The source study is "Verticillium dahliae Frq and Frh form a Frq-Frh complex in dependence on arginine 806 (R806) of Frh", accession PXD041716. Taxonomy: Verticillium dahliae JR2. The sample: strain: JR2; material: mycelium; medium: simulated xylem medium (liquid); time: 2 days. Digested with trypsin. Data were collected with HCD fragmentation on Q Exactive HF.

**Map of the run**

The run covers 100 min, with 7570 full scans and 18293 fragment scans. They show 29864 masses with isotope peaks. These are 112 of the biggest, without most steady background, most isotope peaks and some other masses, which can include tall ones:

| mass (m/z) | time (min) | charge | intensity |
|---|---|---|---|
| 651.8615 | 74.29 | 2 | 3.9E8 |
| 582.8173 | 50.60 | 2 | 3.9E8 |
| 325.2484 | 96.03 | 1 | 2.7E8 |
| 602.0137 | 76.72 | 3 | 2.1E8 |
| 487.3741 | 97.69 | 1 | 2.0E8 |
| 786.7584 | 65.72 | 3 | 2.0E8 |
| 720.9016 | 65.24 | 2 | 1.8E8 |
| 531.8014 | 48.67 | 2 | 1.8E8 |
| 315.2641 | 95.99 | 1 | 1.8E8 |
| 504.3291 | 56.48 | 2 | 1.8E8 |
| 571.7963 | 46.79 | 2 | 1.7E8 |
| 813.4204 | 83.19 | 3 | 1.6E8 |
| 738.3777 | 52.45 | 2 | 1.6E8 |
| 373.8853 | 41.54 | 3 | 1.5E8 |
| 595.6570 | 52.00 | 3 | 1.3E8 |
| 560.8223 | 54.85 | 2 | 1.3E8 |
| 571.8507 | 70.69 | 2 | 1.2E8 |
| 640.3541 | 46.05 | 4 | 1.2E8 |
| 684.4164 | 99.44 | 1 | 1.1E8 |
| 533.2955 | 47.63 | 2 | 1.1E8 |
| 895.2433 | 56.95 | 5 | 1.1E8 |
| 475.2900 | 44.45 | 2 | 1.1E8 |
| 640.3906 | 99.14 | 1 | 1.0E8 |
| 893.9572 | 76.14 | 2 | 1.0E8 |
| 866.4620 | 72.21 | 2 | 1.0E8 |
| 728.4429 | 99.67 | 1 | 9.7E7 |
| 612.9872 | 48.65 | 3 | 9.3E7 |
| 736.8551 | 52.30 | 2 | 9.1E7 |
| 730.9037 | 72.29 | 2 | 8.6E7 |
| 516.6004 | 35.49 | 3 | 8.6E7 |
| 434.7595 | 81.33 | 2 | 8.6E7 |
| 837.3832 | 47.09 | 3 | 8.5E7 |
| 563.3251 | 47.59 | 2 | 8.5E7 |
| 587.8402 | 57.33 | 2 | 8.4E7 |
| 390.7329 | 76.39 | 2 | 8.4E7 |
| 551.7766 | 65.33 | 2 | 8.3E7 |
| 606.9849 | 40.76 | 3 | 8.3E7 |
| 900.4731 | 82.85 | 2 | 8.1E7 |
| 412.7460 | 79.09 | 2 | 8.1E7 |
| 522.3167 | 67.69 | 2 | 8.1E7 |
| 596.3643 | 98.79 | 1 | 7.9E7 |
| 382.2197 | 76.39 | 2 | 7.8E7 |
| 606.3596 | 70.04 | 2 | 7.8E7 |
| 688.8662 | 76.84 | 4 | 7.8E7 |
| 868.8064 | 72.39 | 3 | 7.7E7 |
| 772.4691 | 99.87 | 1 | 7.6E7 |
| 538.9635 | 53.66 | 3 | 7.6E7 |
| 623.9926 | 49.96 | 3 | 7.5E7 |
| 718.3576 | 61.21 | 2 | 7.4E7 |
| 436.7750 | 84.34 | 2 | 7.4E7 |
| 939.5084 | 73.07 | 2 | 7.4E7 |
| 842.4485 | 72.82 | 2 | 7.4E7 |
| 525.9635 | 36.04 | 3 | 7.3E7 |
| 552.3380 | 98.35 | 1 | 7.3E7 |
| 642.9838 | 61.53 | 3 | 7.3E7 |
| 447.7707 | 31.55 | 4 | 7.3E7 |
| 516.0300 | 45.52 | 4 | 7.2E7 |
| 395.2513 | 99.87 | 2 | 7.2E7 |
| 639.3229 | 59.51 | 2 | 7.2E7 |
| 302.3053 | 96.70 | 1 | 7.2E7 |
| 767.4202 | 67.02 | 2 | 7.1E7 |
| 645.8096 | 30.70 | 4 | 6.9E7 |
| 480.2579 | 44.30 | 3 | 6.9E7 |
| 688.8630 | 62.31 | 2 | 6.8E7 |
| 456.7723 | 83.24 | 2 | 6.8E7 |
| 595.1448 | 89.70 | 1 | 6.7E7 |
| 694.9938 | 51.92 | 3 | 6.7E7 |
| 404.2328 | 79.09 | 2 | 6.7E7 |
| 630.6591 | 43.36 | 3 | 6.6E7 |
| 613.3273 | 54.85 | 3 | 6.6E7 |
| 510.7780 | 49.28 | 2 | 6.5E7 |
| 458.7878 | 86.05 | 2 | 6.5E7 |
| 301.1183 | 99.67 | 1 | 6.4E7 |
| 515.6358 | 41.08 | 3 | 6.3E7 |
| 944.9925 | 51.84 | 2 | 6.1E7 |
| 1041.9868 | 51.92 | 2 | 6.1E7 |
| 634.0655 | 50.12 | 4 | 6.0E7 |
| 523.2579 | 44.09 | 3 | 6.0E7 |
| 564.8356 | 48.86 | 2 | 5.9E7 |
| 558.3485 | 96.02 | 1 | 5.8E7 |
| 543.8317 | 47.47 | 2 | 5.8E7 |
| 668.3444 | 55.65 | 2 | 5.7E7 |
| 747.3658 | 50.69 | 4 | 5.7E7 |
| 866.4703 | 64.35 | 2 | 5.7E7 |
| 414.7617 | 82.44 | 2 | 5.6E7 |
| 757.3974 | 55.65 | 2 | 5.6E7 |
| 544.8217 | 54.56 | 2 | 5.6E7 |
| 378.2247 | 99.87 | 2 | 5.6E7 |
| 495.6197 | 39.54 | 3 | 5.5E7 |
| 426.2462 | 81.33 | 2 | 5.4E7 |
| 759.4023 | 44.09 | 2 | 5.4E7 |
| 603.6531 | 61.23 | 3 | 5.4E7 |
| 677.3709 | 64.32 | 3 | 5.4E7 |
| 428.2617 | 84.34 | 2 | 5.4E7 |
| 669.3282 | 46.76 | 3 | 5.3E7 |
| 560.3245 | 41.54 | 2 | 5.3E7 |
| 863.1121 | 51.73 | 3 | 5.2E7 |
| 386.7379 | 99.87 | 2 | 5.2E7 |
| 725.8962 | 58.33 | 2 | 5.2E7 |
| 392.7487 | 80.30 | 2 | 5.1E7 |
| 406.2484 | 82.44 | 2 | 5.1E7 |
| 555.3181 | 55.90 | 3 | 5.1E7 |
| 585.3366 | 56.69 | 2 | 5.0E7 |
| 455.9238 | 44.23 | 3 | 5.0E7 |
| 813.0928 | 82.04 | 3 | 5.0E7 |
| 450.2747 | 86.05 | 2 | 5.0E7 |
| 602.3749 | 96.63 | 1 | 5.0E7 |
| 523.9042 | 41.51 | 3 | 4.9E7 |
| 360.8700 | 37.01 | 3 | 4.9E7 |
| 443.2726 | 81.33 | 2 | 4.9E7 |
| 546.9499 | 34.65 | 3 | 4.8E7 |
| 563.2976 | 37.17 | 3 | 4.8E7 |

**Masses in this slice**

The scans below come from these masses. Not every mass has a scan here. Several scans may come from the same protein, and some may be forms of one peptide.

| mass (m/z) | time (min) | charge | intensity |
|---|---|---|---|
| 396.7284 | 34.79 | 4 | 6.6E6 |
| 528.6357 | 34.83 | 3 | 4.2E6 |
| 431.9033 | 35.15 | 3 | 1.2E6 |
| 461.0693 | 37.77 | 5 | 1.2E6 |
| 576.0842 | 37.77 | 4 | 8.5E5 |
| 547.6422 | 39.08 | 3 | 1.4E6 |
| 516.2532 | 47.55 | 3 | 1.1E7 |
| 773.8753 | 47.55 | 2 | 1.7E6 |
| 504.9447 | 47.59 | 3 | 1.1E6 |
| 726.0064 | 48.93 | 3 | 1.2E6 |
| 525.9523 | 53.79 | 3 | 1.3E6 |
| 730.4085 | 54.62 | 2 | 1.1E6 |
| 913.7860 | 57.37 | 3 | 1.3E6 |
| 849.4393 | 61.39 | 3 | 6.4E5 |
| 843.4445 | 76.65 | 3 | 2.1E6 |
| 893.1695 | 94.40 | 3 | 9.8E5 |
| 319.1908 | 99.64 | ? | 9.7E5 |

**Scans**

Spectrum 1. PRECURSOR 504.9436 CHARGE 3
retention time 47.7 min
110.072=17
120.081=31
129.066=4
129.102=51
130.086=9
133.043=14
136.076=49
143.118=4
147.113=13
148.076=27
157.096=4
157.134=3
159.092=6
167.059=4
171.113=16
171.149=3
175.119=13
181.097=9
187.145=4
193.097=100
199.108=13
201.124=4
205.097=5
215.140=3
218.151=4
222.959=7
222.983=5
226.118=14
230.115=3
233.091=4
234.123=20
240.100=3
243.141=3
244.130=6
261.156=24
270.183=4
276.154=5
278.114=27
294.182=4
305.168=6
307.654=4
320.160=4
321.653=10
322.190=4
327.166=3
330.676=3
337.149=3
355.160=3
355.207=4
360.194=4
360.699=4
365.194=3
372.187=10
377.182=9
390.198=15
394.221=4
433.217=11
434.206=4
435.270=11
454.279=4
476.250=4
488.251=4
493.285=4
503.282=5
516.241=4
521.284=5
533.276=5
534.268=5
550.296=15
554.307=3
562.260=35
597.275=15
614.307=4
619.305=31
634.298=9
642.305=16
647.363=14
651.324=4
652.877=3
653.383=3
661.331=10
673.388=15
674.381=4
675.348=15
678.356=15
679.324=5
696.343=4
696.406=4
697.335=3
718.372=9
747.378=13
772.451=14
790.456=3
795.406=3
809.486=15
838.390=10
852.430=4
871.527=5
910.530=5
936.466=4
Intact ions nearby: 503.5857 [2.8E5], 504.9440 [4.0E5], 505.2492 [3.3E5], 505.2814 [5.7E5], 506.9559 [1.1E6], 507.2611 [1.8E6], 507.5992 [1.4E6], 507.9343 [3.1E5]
Top candidate: (+57.02)-YGLNHVVGLIENK
Chance of being right: 0.75
Source protein: 60S ribosomal protein L8 (BJF96_g85, A0A2J8CGX8), if the peptide is right
Annotated peaks:
m/z 147.113: y1 +K
m/z 261.156: y2 +N
m/z 390.198: y3 +E
m/z 503.282: y4 +I
m/z 673.388: y6 +GL
m/z 772.451: y7 +V
m/z 871.527: y8 +V
m/z 278.114: b2 +(+57.02)-YG
m/z 642.305: b5 +LNH
m/z 321.653: b5 2+
m/z 129.102: y1-H2O
m/z 130.086: y1-NH3
m/z 244.130: y2-NH3
m/z 372.187: y3-H2O
m/z 243.141: y4-H2O 2+
m/z 675.348: b12-NH3 2+
m/z 193.097: a1
m/z 614.307: a5
m/z 270.183: int(VGL)
m/z 365.194: int(LNH)
m/z 110.072: imm H
m/z 136.076: imm Y

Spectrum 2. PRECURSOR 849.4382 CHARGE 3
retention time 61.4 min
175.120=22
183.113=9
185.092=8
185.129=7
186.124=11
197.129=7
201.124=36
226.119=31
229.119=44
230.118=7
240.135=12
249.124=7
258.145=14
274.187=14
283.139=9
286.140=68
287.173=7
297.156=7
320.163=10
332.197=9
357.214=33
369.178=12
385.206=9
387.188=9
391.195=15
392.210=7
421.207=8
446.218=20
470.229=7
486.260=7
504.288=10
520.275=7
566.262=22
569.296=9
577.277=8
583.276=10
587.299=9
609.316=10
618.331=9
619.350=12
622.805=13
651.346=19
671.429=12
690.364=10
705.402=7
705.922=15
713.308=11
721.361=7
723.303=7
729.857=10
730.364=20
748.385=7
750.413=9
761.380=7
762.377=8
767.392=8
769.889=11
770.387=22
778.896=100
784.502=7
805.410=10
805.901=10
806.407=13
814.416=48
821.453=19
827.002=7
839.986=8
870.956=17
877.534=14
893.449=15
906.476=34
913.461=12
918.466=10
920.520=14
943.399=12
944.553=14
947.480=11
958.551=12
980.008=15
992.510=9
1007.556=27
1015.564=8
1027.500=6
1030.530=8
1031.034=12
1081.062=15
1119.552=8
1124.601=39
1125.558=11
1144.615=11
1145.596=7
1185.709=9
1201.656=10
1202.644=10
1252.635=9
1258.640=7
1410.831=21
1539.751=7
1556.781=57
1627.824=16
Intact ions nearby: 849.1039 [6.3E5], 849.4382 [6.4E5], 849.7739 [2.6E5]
Top candidate: VEGVTTFALAPSNNHSVAVFISER selected as M+1
Chance of being right: 0.99
Source protein: Eukaryotic translation initiation factor 2A (BJF96_g8299, A0AA44WD57)
Annotated peaks:
m/z 175.120: y1 +R
m/z 391.195: y3 +SE
m/z 651.346: y5 +FI
m/z 750.413: y6 +V
m/z 821.453: y7 +A
m/z 920.520: y8 +V
m/z 1007.556: y9 +S
m/z 1144.615: y10 +H
m/z 730.364: y13 2+ +SNN
m/z 1556.781: y14 +P
m/z 778.896: y14 2+
m/z 1627.824: y15 +A
m/z 814.416: y15 2+
m/z 870.956: y16 2+ +L
m/z 906.476: y17 2+ +A
m/z 980.008: y18 2+ +F
m/z 1030.530: y19 2+ +T
m/z 1081.062: y20 2+ +T
m/z 229.119: b2 +VE
m/z 286.140: b3 +G
m/z 385.206: b4 +V
m/z 486.260: b5 +T
m/z 587.299: b6 +T
m/z 805.410: b8 +FA
m/z 769.889: b15 2+
m/z 721.361: y13-H2O 2+
m/z 1539.751: y14-NH3
m/z 770.387: y14-NH3 2+
m/z 805.901: y15-NH3 2+
m/z 569.296: b6-H2O
m/z 761.380: b15-NH3 2+
m/z 201.124: a2
m/z 258.145: a3
m/z 357.214: a4
m/z 185.092: int(PS)
m/z 185.129: int(AL)
m/z 249.124: int(TF)
m/z 320.163: int(TFA)
m/z 332.197: int(FAL)
m/z 387.188: int(EGVT)
m/z 421.207: int(TTFA)
m/z 806.407: y15-NH3 2+ iso1
m/z 1031.034: y19 2+ iso1

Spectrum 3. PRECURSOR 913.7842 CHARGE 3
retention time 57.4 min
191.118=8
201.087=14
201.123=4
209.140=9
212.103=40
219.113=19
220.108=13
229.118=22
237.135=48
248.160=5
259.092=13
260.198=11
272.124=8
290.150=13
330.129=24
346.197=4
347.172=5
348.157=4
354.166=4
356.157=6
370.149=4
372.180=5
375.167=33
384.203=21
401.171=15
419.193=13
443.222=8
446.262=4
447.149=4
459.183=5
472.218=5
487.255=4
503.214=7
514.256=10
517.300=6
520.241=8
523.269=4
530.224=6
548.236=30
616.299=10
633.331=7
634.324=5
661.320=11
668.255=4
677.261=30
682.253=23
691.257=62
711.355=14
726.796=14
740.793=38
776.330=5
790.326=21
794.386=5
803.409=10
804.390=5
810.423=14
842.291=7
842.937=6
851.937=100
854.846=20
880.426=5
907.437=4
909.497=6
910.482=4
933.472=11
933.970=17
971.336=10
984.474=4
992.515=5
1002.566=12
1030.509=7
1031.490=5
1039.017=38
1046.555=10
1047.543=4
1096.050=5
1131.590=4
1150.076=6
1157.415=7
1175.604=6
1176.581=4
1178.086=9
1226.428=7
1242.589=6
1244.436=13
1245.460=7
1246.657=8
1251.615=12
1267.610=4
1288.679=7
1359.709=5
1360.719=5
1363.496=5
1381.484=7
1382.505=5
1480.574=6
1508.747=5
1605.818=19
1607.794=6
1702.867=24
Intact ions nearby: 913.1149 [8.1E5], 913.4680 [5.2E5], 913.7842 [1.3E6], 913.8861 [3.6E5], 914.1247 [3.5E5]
Top candidate: FAAEEIPNYPPGYLEHVVSTSSTTK selected as M+2
Chance of being right: 0.98
Source protein: Clavaminate synthase-like protein (BJF96_g4303, A0A2J8FKN2)
Annotated peaks:
m/z 248.160: y2 +TK
m/z 523.269: y5 +SST
m/z 711.355: y7 +ST
m/z 810.423: y8 +V
m/z 909.497: y9 +V
m/z 1046.555: y10 +H
m/z 1175.604: y11 +E
m/z 1288.679: y12 +L
m/z 1508.747: y14 +GY
m/z 1605.818: y15 +P
m/z 803.409: y15 2+
m/z 1702.867: y16 +P
m/z 851.937: y16 2+
m/z 933.472: y17 2+ +Y
m/z 1039.017: y19 2+ +PN
m/z 219.113: b2 +FA
m/z 290.150: b3 +A
m/z 419.193: b4 +E
m/z 548.236: b5 +E
m/z 661.320: b6 +I
m/z 347.172: y7-H2O 2+
m/z 842.937: y16-H2O 2+
m/z 1030.509: y19-NH3 2+
m/z 1251.615: y23-NH3 2+
m/z 530.224: b5-H2O
m/z 191.118: a2
m/z 520.241: a5
m/z 907.437: parent-NH3 3+
m/z 272.124: int(AAE)
m/z 330.129: int(AEE)
m/z 354.166: int(EEI-H2O)
m/z 372.180: int(EEI)
m/z 375.167: int(PNY)
m/z 472.218: int(PNYP)
m/z 933.970: y17 2+ iso1

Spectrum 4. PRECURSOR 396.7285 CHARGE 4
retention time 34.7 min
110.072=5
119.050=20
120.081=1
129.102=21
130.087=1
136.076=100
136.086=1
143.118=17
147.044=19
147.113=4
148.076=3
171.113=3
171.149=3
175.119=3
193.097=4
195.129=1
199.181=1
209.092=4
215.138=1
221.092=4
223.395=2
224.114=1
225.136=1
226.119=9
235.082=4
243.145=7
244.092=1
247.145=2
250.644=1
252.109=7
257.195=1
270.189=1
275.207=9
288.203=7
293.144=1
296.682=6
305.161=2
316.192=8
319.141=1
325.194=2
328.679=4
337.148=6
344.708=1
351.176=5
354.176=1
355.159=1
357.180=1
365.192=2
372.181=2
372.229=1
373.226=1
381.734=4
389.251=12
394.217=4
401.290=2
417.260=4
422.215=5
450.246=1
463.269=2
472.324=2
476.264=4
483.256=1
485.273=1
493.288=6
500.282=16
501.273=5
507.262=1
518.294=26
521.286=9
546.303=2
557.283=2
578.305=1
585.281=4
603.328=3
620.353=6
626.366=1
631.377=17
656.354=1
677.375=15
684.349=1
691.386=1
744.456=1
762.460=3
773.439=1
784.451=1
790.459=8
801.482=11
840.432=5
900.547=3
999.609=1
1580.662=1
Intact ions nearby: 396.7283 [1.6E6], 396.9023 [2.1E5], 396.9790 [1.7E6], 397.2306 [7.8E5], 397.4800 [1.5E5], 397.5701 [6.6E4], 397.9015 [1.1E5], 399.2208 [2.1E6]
Top candidate: YGLNHVVGLIENKK
Chance of being right: 0.99
Source protein: 60S ribosomal protein L8 (BJF96_g85, A0A2J8CGX8)
Annotated peaks:
m/z 147.113: y1 +K
m/z 275.207: y2 +K
m/z 389.251: y3 +N
m/z 195.129: y3 2+
m/z 518.294: y4 +E
m/z 631.377: y5 +I
m/z 316.192: y5 2+
m/z 744.456: y6 +L
m/z 801.482: y7 +G
m/z 900.547: y8 +V
m/z 999.609: y9 +V
m/z 221.092: b2 +YG
m/z 585.281: b5 +LNH
m/z 293.144: b5 2+
m/z 684.349: b6 +V
m/z 840.432: b8 +VG
m/z 129.102: y1-H2O
m/z 130.087: y1-NH3
m/z 257.195: y2-H2O
m/z 372.229: y3-NH3
m/z 500.282: y4-H2O
m/z 501.273: y4-NH3
m/z 250.644: y4-H2O 2+
m/z 784.451: y7-NH3
m/z 193.097: a2
m/z 557.283: a5
m/z 656.354: a6
m/z 143.118: int(GL-CO)
m/z 171.113: int(GL)
m/z 224.114: int(NH-CO)
m/z 243.145: int(NK)
m/z 244.092: int(EN)
m/z 252.109: int(NH)
m/z 351.176: int(NHV)
m/z 365.192: int(LNH)
m/z 422.215: int(GLNH)
m/z 450.246: int(NHVV)
m/z 485.273: int(IENK)
m/z 110.072: imm H
m/z 136.076: imm Y

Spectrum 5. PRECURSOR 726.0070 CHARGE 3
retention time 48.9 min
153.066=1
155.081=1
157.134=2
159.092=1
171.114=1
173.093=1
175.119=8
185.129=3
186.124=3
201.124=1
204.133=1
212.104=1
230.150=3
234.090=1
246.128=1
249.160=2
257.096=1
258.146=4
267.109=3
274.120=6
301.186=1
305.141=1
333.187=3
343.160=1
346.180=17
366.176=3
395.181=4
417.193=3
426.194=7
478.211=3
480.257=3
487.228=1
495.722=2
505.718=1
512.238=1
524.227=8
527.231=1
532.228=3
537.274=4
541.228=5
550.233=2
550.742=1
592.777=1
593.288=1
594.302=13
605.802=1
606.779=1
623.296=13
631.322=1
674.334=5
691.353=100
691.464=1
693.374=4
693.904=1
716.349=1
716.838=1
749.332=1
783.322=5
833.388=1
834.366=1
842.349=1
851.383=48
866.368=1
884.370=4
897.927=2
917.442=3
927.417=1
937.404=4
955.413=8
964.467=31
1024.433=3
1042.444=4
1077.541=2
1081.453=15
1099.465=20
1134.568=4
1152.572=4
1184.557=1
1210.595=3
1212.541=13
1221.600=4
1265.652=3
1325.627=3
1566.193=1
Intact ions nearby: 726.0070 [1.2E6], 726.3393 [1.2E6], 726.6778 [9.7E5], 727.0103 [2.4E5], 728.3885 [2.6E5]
Top candidate: AWHEVC(+57.02)TASGILC(+57.02)PGGFGTR
Chance of being right: 0.99
Source protein: CTP synthase (BJF96_g10415, A0A2J8DRB2)
Annotated peaks:
m/z 175.119: y1 +R
m/z 333.187: y3 +GT
m/z 480.257: y4 +F
m/z 537.274: y5 +G
m/z 594.302: y6 +G
m/z 691.353: y7 +P
m/z 346.180: y7 2+
m/z 851.383: y8 +C(+57.02)
m/z 426.194: y8 2+
m/z 964.467: y9 +L
m/z 1077.541: y10 +I
m/z 1134.568: y11 +G
m/z 1221.600: y12 +S
m/z 395.181: b3 +AWH
m/z 524.227: b4 +E
m/z 623.296: b5 +V
m/z 783.322: b6 +C(+57.02)
m/z 884.370: b7 +T
m/z 955.413: b8 +A
m/z 478.211: b8 2+
m/z 1042.444: b9 +S
m/z 1099.465: b10 +G
m/z 550.233: b10 2+
m/z 1212.541: b11 +I
m/z 606.779: b11 2+
m/z 1325.627: b12 +L
m/z 674.334: y7-NH3
m/z 833.388: y8-H2O
m/z 834.366: y8-NH3
m/z 417.193: y8-H2O 2+
m/z 866.368: b7-H2O
m/z 937.404: b8-H2O
m/z 1024.433: b9-H2O
m/z 1081.453: b10-H2O
m/z 541.228: b10-H2O 2+
m/z 927.417: a8
m/z 1184.557: a11
m/z 155.081: int(PG)
m/z 171.114: int(GI)
m/z 173.093: int(TA)
m/z 212.104: int(PGG)
m/z 246.128: int(LC(+57.02)-CO)
m/z 258.146: int(SGI)
m/z 267.109: int(HE)
m/z 274.120: int(LC(+57.02))
m/z 366.176: int(HEV)
m/z 159.092: imm W

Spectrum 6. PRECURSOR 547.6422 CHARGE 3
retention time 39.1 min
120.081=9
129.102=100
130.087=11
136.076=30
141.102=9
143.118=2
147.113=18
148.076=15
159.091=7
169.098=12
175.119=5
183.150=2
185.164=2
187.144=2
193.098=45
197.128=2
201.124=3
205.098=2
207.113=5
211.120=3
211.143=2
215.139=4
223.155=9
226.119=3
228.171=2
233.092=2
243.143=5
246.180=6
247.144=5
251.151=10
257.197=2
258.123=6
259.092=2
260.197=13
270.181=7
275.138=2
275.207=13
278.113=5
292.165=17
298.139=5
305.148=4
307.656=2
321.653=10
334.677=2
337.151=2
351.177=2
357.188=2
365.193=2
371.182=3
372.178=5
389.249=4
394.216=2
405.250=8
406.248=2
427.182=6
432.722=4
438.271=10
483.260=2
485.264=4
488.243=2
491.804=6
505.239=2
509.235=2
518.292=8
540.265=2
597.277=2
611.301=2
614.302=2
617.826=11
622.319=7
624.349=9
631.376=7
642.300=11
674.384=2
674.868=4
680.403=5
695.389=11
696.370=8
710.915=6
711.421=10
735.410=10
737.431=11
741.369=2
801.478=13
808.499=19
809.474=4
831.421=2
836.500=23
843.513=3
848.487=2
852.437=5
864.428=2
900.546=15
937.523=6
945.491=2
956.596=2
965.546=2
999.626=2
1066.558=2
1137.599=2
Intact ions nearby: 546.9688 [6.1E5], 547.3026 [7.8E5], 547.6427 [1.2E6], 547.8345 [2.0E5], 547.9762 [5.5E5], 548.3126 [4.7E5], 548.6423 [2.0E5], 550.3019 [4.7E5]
Compared with scan 4, this peptide measures about 57.02 Da heavier. Recurring here: that scan's y1, y2, y3, y4, y5, y7, y8 and y9. Shifted by that mass, divided by the ion's charge: scan 4's b2 to 278.113, b5 to 642.300, b5 2+ to 321.653, b6 to 741.369.
Top candidate: (+57.02)-YGLNHVVGLIENKK
Chance of being right: 0.85
Source protein: 60S ribosomal protein L8 (BJF96_g85, A0A2J8CGX8)
Annotated peaks:
m/z 147.113: y1 +K
m/z 275.207: y2 +K
m/z 389.249: y3 +N
m/z 518.292: y4 +E
m/z 631.376: y5 +I
m/z 801.478: y7 +GL
m/z 900.546: y8 +V
m/z 999.626: y9 +V
m/z 710.915: y13 2+
m/z 278.113: b2 +(+57.02)-YG
m/z 505.239: b4 +LN
m/z 642.300: b5 +H
m/z 321.653: b5 2+
m/z 741.369: b6 +V
m/z 371.182: b6 2+
m/z 129.102: y1-H2O
m/z 130.087: y1-NH3
m/z 257.197: y2-H2O
m/z 491.804: y9-NH3 2+
m/z 617.826: b11-H2O 2+
m/z 193.098: a1
m/z 614.302: a5
m/z 270.181: int(VGL)
m/z 351.177: int(NHV)
m/z 365.193: int(LNH)
m/z 136.076: imm Y
m/z 711.421: y13 2+ iso1

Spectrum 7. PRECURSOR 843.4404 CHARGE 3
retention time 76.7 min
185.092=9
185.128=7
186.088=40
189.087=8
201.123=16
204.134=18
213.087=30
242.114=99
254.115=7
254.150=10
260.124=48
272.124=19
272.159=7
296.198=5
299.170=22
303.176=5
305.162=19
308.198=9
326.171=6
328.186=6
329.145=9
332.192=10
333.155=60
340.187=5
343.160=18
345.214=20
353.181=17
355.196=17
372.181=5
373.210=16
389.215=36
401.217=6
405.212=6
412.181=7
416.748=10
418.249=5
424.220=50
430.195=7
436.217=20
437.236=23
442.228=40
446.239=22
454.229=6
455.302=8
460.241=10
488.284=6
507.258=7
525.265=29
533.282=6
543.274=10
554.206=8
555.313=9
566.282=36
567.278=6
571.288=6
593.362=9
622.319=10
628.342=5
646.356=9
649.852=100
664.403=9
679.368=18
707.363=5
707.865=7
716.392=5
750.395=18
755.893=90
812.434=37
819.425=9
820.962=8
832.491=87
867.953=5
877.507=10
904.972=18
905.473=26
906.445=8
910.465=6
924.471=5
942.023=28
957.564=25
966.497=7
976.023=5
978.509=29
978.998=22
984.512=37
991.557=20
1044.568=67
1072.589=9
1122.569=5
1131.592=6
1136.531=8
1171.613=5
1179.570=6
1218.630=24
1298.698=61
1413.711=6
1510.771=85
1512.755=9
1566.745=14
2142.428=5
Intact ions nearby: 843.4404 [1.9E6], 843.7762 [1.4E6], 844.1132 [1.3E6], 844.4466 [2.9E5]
Top candidate: STTASLPPLEELASSPDPAAGLYIK
Chance of being right: 0.90
Source protein: Clavaminate synthase-like protein (BJF96_g4303, A0A2J8FKN2)
Annotated peaks:
m/z 593.362: y5
m/z 664.403: y6 +A
m/z 832.491: y8 +PA
m/z 416.748: y8 2+
m/z 1044.568: y10 +PD
m/z 1131.592: y11 +S
m/z 1218.630: y12 +S
m/z 984.512: y19 2+
m/z 189.087: b2 +ST
m/z 272.124: b3-H2O
m/z 343.160: b4-H2O
m/z 430.195: b5-H2O
m/z 543.274: b6-H2O

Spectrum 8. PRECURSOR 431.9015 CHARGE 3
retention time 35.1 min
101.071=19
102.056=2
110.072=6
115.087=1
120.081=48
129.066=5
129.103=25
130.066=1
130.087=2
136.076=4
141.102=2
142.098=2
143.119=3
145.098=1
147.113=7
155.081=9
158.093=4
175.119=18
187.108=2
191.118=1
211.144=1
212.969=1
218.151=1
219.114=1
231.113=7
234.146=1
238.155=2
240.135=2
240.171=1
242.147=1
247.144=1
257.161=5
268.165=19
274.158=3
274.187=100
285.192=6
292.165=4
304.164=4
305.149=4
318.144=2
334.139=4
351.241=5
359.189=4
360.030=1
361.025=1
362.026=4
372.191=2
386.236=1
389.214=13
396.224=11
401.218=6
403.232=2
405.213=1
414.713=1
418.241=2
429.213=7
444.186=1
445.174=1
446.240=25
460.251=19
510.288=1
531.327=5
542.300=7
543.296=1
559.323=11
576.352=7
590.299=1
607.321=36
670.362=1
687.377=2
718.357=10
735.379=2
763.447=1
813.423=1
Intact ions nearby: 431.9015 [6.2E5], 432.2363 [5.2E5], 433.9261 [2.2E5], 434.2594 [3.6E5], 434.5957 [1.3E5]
Top candidate: KYPGLQFADVR
Chance of being right: 0.99
Source protein: Porphobilinogen deaminase (BJF96_g6748, A0A2J8BZ59)
Annotated peaks:
m/z 175.119: y1 +R
m/z 274.187: y2 +V
m/z 460.251: y4 +AD
m/z 607.321: y5 +F
m/z 304.164: y5 2+
m/z 735.379: y6 +Q
m/z 292.165: b2 +KY
m/z 389.214: b3 +P
m/z 446.240: b4 +G
m/z 559.323: b5 +L
m/z 687.377: b6 +Q
m/z 158.093: y1-NH3
m/z 257.161: y2-NH3
m/z 590.299: y5-NH3
m/z 718.357: y6-NH3
m/z 359.189: y6-H2O 2+
m/z 274.158: b2-H2O
m/z 372.191: b3-NH3
m/z 429.213: b4-NH3
m/z 542.300: b5-NH3
m/z 670.362: b6-NH3
m/z 531.327: a5
m/z 155.081: int(PG)
m/z 191.118: int(FA-CO)
m/z 219.114: int(FA)
m/z 268.165: int(PGL)
m/z 318.144: int(YPG)
m/z 334.139: int(FAD)
m/z 396.224: int(PGLQ)
m/z 101.071: imm Q
m/z 120.081: imm F
m/z 136.076: imm Y

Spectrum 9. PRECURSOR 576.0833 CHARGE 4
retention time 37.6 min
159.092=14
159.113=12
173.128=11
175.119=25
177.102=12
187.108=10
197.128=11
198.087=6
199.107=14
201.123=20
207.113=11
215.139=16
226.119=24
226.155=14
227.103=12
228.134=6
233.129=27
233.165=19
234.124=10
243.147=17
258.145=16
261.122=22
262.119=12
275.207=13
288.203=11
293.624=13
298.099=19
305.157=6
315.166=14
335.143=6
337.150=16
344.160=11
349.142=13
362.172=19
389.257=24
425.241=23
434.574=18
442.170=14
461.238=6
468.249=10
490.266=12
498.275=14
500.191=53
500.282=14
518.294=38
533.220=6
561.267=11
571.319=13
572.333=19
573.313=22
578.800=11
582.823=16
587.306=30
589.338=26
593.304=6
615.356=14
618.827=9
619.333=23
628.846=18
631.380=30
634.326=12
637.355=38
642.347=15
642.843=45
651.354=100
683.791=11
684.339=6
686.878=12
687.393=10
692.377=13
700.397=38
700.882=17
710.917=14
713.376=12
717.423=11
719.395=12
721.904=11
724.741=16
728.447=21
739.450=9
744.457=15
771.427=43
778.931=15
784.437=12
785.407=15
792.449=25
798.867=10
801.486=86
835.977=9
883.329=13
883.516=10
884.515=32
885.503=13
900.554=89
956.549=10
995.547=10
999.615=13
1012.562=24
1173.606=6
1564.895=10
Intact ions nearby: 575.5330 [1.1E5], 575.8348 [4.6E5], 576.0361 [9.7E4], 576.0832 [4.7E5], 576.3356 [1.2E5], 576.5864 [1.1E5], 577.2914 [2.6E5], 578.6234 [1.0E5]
Top candidate: KPYTVKYGLNHVVGLIENKK selected as M+1
Chance of being right: 0.99
Source protein: 60S ribosomal protein L8 (BJF96_g85, A0A2J8CGX8)
Annotated peaks:
m/z 275.207: y2 +KK
m/z 389.257: y3 +N
m/z 518.294: y4 +E
m/z 631.380: y5 +I
m/z 744.457: y6 +L
m/z 801.486: y7 +G
m/z 900.554: y8 +V
m/z 999.615: y9 +V
m/z 710.917: y13 2+
m/z 792.449: y14 2+ +Y
m/z 724.741: y19 3+
m/z 226.155: b2 +KP
m/z 490.266: b4 +YT
m/z 589.338: b5 +V
m/z 717.423: b6 +K
m/z 582.823: b10 2+
m/z 651.354: b11 2+ +H
m/z 434.574: b11 3+
m/z 700.882: b12 2+ +V
m/z 778.931: b14 2+ +VG
m/z 956.549: b17 2+ +LIE
m/z 500.282: y4-H2O
m/z 883.516: y8-NH3
m/z 571.319: b5-H2O
m/z 700.397: b6-NH3
m/z 642.347: b11-H2O 2+
m/z 642.843: b11-NH3 2+
m/z 692.377: b12-NH3 2+
m/z 173.128: int(TV-CO)
m/z 201.123: int(TV)
m/z 228.134: int(LN)
m/z 233.129: int(PY-CO)
m/z 243.147: int(NK)
m/z 261.122: int(PY)
m/z 344.160: int(PYT-H2O)
m/z 362.172: int(PYT)
m/z 461.238: int(PYTV)
m/z 884.515: y8-NH3 iso1

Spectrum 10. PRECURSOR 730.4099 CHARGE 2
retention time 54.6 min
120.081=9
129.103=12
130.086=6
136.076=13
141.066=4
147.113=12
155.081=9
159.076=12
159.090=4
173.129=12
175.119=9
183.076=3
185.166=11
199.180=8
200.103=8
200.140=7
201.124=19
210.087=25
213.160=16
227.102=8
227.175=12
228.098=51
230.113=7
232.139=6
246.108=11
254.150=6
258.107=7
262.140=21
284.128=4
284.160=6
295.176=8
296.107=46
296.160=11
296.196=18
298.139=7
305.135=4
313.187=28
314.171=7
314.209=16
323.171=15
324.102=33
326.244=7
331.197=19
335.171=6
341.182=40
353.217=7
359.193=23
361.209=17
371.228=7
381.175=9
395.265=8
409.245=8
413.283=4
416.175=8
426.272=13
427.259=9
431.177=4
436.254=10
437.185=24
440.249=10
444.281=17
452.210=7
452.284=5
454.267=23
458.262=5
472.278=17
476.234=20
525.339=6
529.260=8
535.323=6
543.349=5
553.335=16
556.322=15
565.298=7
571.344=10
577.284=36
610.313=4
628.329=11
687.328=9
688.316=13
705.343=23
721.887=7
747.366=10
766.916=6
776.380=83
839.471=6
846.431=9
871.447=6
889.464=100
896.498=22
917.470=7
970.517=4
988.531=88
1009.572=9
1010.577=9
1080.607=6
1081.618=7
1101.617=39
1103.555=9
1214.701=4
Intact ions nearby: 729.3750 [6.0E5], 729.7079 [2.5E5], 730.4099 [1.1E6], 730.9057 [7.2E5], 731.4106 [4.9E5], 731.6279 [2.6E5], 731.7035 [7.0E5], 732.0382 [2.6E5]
Top candidate: GTSLLVLAQTDVDK
Chance of being right: 0.99
Source protein: Eukaryotic translation initiation factor 2A (BJF96_g8299, A0AA44WD57)
Annotated peaks:
m/z 147.113: y1 +K
m/z 262.140: y2 +D
m/z 361.209: y3 +V
m/z 476.234: y4 +D
m/z 577.284: y5 +T
m/z 705.343: y6 +Q
m/z 776.380: y7 +A
m/z 889.464: y8 +L
m/z 988.531: y9 +V
m/z 1101.617: y10 +L
m/z 1214.701: y11 +L
m/z 159.076: b2 +GT
m/z 246.108: b3 +S
m/z 359.193: b4 +L
m/z 472.278: b5 +L
m/z 571.344: b6 +V
m/z 129.103: y1-H2O
m/z 130.086: y1-NH3
m/z 687.328: y6-H2O
m/z 688.316: y6-NH3
m/z 871.447: y8-H2O
m/z 970.517: y9-H2O
m/z 141.066: b2-H2O
m/z 228.098: b3-H2O
m/z 341.182: b4-H2O
m/z 454.267: b5-H2O
m/z 553.335: b6-H2O
m/z 331.197: a4
m/z 444.281: a5
m/z 543.349: a6
m/z 721.887: parent-NH3 2+
m/z 173.129: int(SL-CO)
m/z 185.166: int(LV-CO)
m/z 199.180: int(LL-CO)
m/z 200.103: int(AQ)
m/z 201.124: int(SL)
m/z 213.160: int(LV)
m/z 227.175: int(LL)
m/z 230.113: int(QT)
m/z 296.196: int(SLL-H2O)
m/z 313.187: int(LAQ)
m/z 314.209: int(SLL)
m/z 326.244: int(LLV)
m/z 416.175: int(AQTD)
m/z 431.177: int(TDVD)

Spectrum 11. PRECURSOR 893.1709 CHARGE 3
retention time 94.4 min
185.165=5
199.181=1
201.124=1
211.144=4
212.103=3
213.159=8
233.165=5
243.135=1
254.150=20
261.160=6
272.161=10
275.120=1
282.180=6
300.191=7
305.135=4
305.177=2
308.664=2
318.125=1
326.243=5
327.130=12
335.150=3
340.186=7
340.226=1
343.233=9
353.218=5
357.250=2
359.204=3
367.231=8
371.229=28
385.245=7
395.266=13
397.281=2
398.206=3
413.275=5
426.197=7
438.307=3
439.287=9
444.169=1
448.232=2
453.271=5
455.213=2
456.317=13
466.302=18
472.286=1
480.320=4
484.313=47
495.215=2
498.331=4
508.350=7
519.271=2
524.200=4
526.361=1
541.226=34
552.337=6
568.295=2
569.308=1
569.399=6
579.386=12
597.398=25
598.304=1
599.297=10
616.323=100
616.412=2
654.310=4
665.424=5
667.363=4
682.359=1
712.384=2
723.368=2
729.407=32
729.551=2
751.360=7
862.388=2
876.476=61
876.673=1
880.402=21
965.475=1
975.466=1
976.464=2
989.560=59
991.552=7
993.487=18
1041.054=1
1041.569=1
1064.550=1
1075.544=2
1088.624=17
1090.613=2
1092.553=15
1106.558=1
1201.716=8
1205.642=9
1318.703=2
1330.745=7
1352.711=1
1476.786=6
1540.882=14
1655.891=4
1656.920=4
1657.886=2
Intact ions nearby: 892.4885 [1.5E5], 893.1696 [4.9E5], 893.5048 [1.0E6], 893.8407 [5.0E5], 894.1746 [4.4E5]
Top candidate: ASLVLIPNDVDPIELVIFLPALC(+57.02)R
Chance of being right: 0.99
Source protein: 60S ribosomal protein L8 (BJF96_g85, A0A2J8CGX8)
Annotated peaks:
m/z 335.150: y2 +C(+57.02)R
m/z 448.232: y3 +L
m/z 519.271: y4 +A
m/z 616.323: y5 +P
m/z 308.664: y5 2+
m/z 729.407: y6 +L
m/z 876.476: y7 +F
m/z 989.560: y8 +I
m/z 1088.624: y9 +V
m/z 1201.716: y10 +L
m/z 1330.745: y11 +E
m/z 1540.882: y13 +PI
m/z 1041.054: y18 2+
m/z 272.161: b3 +ASL
m/z 371.229: b4 +V
m/z 484.313: b5 +L
m/z 597.398: b6 +I
m/z 1476.786: b14
m/z 318.125: y2-NH3
m/z 599.297: y5-NH3
m/z 712.384: y6-NH3
m/z 254.150: b3-H2O
m/z 353.218: b4-H2O
m/z 466.302: b5-H2O
m/z 579.386: b6-H2O
m/z 343.233: a4
m/z 456.317: a5
m/z 569.399: a6
m/z 185.165: int(LV-CO)
m/z 201.124: int(SL)
m/z 211.144: int(IP)
m/z 212.103: int(PN)
m/z 213.159: int(LV)
m/z 233.165: int(IF-CO)
m/z 243.135: int(IE)
m/z 261.160: int(IF)
m/z 282.180: int(LPA)
m/z 300.191: int(SLV)
m/z 326.243: int(LVL)
m/z 327.130: int(PND)
m/z 340.186: int(PIE)
m/z 395.266: int(LPAL)
m/z 413.275: int(SLVL)
m/z 426.197: int(PNDV)
m/z 444.169: int(NDVD)
m/z 453.271: int(PIEL)
m/z 455.213: int(DPIE)
m/z 541.226: int(PNDVD)
m/z 552.337: int(PIELV)
m/z 665.424: int(PIELVI)

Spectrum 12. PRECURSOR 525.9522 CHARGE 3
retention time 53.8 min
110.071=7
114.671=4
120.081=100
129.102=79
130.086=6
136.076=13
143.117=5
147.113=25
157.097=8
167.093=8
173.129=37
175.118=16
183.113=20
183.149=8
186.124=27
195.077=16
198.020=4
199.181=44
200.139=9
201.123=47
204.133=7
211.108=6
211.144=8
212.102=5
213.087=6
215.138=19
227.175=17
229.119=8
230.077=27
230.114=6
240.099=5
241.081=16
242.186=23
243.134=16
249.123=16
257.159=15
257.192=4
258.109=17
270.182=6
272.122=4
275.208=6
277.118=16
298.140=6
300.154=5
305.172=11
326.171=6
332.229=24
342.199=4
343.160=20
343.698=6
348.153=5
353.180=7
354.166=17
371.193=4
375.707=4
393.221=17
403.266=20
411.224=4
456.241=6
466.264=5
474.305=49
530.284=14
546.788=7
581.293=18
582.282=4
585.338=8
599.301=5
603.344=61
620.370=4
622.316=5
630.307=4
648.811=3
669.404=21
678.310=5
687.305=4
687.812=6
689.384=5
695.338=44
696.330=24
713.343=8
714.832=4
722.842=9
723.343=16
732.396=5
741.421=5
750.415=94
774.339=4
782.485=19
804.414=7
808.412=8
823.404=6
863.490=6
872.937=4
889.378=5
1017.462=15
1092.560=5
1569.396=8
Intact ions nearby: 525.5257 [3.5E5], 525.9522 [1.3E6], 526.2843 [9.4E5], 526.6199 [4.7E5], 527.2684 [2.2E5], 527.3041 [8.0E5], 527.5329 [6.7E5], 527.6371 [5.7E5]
Top candidate: QELLDNIFEAAGKK
Chance of being right: 0.99
Source protein: Vacuolar ATP synthase subunit E (BJF96_g3762, A0A2J8EQU3)
Annotated peaks:
m/z 147.113: y1 +K
m/z 275.208: y2 +K
m/z 332.229: y3 +G
m/z 403.266: y4 +A
m/z 474.305: y5 +A
m/z 603.344: y6 +E
m/z 750.415: y7 +F
m/z 375.707: y7 2+
m/z 863.490: y8 +I
m/z 1092.560: y10 +DN
m/z 546.788: y10 2+
m/z 258.109: b2 +QE
m/z 371.193: b3 +L
m/z 599.301: b5 +LD
m/z 713.343: b6 +N
m/z 129.102: y1-H2O
m/z 130.086: y1-NH3
m/z 585.338: y6-H2O
m/z 732.396: y7-H2O
m/z 240.099: b2-H2O
m/z 241.081: b2-NH3
m/z 353.180: b3-H2O
m/z 354.166: b3-NH3
m/z 466.264: b4-H2O
m/z 581.293: b5-H2O
m/z 582.282: b5-NH3
m/z 695.338: b6-H2O
m/z 696.330: b6-NH3
m/z 808.412: b7-H2O
m/z 230.114: a2
m/z 186.124: int(GK)
m/z 199.181: int(LL-CO)
m/z 201.123: int(LD-CO)
m/z 215.138: int(EL-CO)
m/z 227.175: int(LL)
m/z 229.119: int(LD)
m/z 230.077: int(DN)
m/z 243.134: int(EL)
m/z 249.123: int(FE-CO)
m/z 257.159: int(AGK)
m/z 272.122: int(EAA)
m/z 277.118: int(FE)
m/z 342.199: int(LLD)
m/z 343.160: int(LDN)
m/z 348.153: int(FEA)
m/z 456.241: int(LLDN)
m/z 120.081: imm F

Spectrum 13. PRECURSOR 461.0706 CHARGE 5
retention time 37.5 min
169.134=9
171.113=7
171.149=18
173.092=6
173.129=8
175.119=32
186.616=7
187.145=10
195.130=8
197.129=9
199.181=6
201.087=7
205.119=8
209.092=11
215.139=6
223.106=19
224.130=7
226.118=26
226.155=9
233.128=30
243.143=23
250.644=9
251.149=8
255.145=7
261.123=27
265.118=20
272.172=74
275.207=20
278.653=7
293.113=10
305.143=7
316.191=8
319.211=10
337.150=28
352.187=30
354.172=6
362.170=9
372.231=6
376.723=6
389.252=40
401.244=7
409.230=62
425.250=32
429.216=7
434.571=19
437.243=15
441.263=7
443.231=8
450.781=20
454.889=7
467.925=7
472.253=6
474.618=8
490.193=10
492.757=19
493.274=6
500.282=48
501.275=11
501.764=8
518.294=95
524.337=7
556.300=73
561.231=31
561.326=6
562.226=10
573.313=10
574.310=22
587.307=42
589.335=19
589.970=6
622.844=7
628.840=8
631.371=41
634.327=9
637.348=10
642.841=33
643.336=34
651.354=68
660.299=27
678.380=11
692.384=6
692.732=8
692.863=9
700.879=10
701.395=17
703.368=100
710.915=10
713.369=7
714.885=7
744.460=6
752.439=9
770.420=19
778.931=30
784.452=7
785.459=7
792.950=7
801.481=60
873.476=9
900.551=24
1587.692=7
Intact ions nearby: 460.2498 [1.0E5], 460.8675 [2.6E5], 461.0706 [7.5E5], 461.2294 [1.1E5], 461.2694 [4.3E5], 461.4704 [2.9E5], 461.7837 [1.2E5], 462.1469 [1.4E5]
Top candidate: KPYTVKYGLNHVVGLIENKK selected as M+1
Chance of being right: 0.99
Source protein: 60S ribosomal protein L8 (BJF96_g85, A0A2J8CGX8)
Annotated peaks:
m/z 275.207: y2 +KK
m/z 389.252: y3 +N
m/z 195.130: y3 2+
m/z 518.294: y4 +E
m/z 631.371: y5 +I
m/z 316.191: y5 2+
m/z 744.460: y6 +L
m/z 801.481: y7 +G
m/z 401.244: y7 2+
m/z 900.551: y8 +V
m/z 450.781: y8 2+
m/z 710.915: y13 2+
m/z 692.384: y18 3+
m/z 226.155: b2 +KP
m/z 589.335: b5 +YTV
m/z 651.354: b11 2+
m/z 434.571: b11 3+
m/z 700.879: b12 2+ +V
m/z 778.931: b14 2+ +VG
m/z 186.616: y3-NH3 2+
m/z 500.282: y4-H2O
m/z 250.644: y4-H2O 2+
m/z 784.452: y7-NH3
m/z 472.253: b4-H2O
m/z 574.310: b10-NH3 2+
m/z 642.841: b11-NH3 2+
m/z 770.420: b14-NH3 2+
m/z 362.170: int(PYT)
m/z 643.336: b11-NH3 2+ iso1
m/z 785.459: y7-NH3 iso1

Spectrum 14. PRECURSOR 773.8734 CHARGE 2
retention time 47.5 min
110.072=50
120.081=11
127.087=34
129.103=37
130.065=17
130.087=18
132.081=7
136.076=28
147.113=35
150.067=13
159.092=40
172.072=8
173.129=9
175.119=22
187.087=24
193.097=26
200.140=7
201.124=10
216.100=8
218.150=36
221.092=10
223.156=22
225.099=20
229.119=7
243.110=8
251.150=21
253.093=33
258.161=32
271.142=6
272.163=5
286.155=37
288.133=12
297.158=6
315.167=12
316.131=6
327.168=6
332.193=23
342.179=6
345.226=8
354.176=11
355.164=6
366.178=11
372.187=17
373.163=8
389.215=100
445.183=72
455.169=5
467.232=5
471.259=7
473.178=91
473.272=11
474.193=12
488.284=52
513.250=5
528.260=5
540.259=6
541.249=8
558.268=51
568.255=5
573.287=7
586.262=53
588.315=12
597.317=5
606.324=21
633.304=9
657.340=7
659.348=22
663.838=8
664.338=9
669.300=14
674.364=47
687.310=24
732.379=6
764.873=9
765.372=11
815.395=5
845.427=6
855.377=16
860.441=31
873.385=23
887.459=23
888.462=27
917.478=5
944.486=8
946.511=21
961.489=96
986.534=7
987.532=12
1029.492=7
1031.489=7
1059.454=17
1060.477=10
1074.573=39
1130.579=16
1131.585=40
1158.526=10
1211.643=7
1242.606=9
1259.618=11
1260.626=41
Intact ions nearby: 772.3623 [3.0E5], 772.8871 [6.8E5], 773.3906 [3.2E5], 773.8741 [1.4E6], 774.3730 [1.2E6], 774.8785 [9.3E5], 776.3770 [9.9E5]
Top candidate: GYDHITWWVGNAK
Chance of being right: 0.99
Source protein: 4-hydroxyphenylpyruvate dioxygenase (VDGE_03922, A0A366NJW7)
Annotated peaks:
m/z 147.113: y1 +K
m/z 218.150: y2 +A
m/z 332.193: y3 +N
m/z 389.215: y4 +G
m/z 488.284: y5 +V
m/z 674.364: y6 +W
m/z 860.441: y7 +W
m/z 961.489: y8 +T
m/z 1074.573: y9 +I
m/z 1211.643: y10 +H
m/z 606.324: y10 2+
m/z 663.838: y11 2+ +D
m/z 221.092: b2 +GY
m/z 473.178: b4 +DH
m/z 586.262: b5 +I
m/z 687.310: b6 +T
m/z 873.385: b7 +W
m/z 129.103: y1-H2O
m/z 130.087: y1-NH3
m/z 200.140: y2-H2O
m/z 201.124: y2-NH3
m/z 315.167: y3-NH3
m/z 372.187: y4-NH3
m/z 471.259: y5-NH3
m/z 657.340: y6-NH3
m/z 597.317: y10-H2O 2+
m/z 455.169: b4-H2O
m/z 568.255: b5-H2O
m/z 669.300: b6-H2O
m/z 855.377: b7-H2O
m/z 193.097: a2
m/z 445.183: a4
m/z 558.268: a5
m/z 764.873: parent-H2O 2+
m/z 172.072: int(GN)
m/z 223.156: int(HI-CO)
m/z 225.099: int(DH-CO)
m/z 243.110: int(GNA)
m/z 251.150: int(HI)
m/z 253.093: int(DH)
m/z 258.161: int(WV-CO)
m/z 271.142: int(VGN)
m/z 286.155: int(WV)
m/z 288.133: int(TW)
m/z 342.179: int(VGNA)
m/z 366.178: int(DHI)
m/z 373.163: int(WW)
m/z 573.287: int(TWWV)
m/z 110.072: imm H
m/z 136.076: imm Y
m/z 159.092: imm W
m/z 664.338: y11 2+ iso1
m/z 765.372: parent-H2O 2+ iso1

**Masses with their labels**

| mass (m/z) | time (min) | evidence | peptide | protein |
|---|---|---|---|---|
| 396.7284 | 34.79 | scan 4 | YGLNHVVGLIENKK | 60S ribosomal protein L8 (A0A2J8CGX8) |
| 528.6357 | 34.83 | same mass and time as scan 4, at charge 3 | YGLNHVVGLIENKK | 60S ribosomal protein L8 (A0A2J8CGX8) |
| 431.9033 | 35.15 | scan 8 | KYPGLQFADVR | Porphobilinogen deaminase (A0A2J8BZ59) |
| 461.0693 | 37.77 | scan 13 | KPYTVKYGLNHVVGLIENKK selected as M+1 | 60S ribosomal protein L8 (A0A2J8CGX8) |
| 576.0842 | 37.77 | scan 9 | KPYTVKYGLNHVVGLIENKK selected as M+1 | 60S ribosomal protein L8 (A0A2J8CGX8) |
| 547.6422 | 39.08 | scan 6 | (+57.02)-YGLNHVVGLIENKK | 60S ribosomal protein L8 (A0A2J8CGX8) |
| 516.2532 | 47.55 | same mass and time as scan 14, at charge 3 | GYDHITWWVGNAK | 4-hydroxyphenylpyruvate dioxygenase (A0A366NJW7) |
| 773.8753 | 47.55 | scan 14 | GYDHITWWVGNAK | 4-hydroxyphenylpyruvate dioxygenase (A0A366NJW7) |
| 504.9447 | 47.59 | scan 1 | (+57.02)-YGLNHVVGLIENK (uncertain) | 60S ribosomal protein L8 (A0A2J8CGX8), if the peptide is right |
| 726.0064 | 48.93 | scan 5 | AWHEVC(+57.02)TASGILC(+57.02)PGGFGTR | CTP synthase (A0A2J8DRB2) |
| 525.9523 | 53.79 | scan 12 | QELLDNIFEAAGKK | Vacuolar ATP synthase subunit E (A0A2J8EQU3) |
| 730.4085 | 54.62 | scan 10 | GTSLLVLAQTDVDK | Eukaryotic translation initiation factor 2A (A0AA44WD57) |
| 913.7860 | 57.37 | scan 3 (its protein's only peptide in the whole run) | FAAEEIPNYPPGYLEHVVSTSSTTK selected as M+2 | Clavaminate synthase-like protein (A0A2J8FKN2) (rests on one peptide) |
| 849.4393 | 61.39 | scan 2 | VEGVTTFALAPSNNHSVAVFISER selected as M+1 | Eukaryotic translation initiation factor 2A (A0AA44WD57) |
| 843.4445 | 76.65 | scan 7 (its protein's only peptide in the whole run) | STTASLPPLEELASSPDPAAGLYIK | Clavaminate synthase-like protein (A0A2J8FKN2) (rests on one peptide) |
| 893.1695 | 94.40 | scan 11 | ASLVLIPNDVDPIELVIFLPALC(+57.02)R | 60S ribosomal protein L8 (A0A2J8CGX8) |
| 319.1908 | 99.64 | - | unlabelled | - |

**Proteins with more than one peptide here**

- Scans 2 and 10: 2 peptides of Eukaryotic translation initiation factor 2A (BJF96_g8299, A0AA44WD57). These scans cover residues 171-194 and 232-245 of its 721 residues.
- Scans 3 and 7: 2 peptides of Clavaminate synthase-like protein (BJF96_g4303, A0A2J8FKN2). These scans cover residues 171-195 and 257-281 of its 370 residues.
- Scans 4, 6, 9, 11 and 13: 3 peptides of 60S ribosomal protein L8 (BJF96_g85, A0A2J8CGX8). These scans cover residues 130-173 of its 261 residues. Scan 1 may belong here too.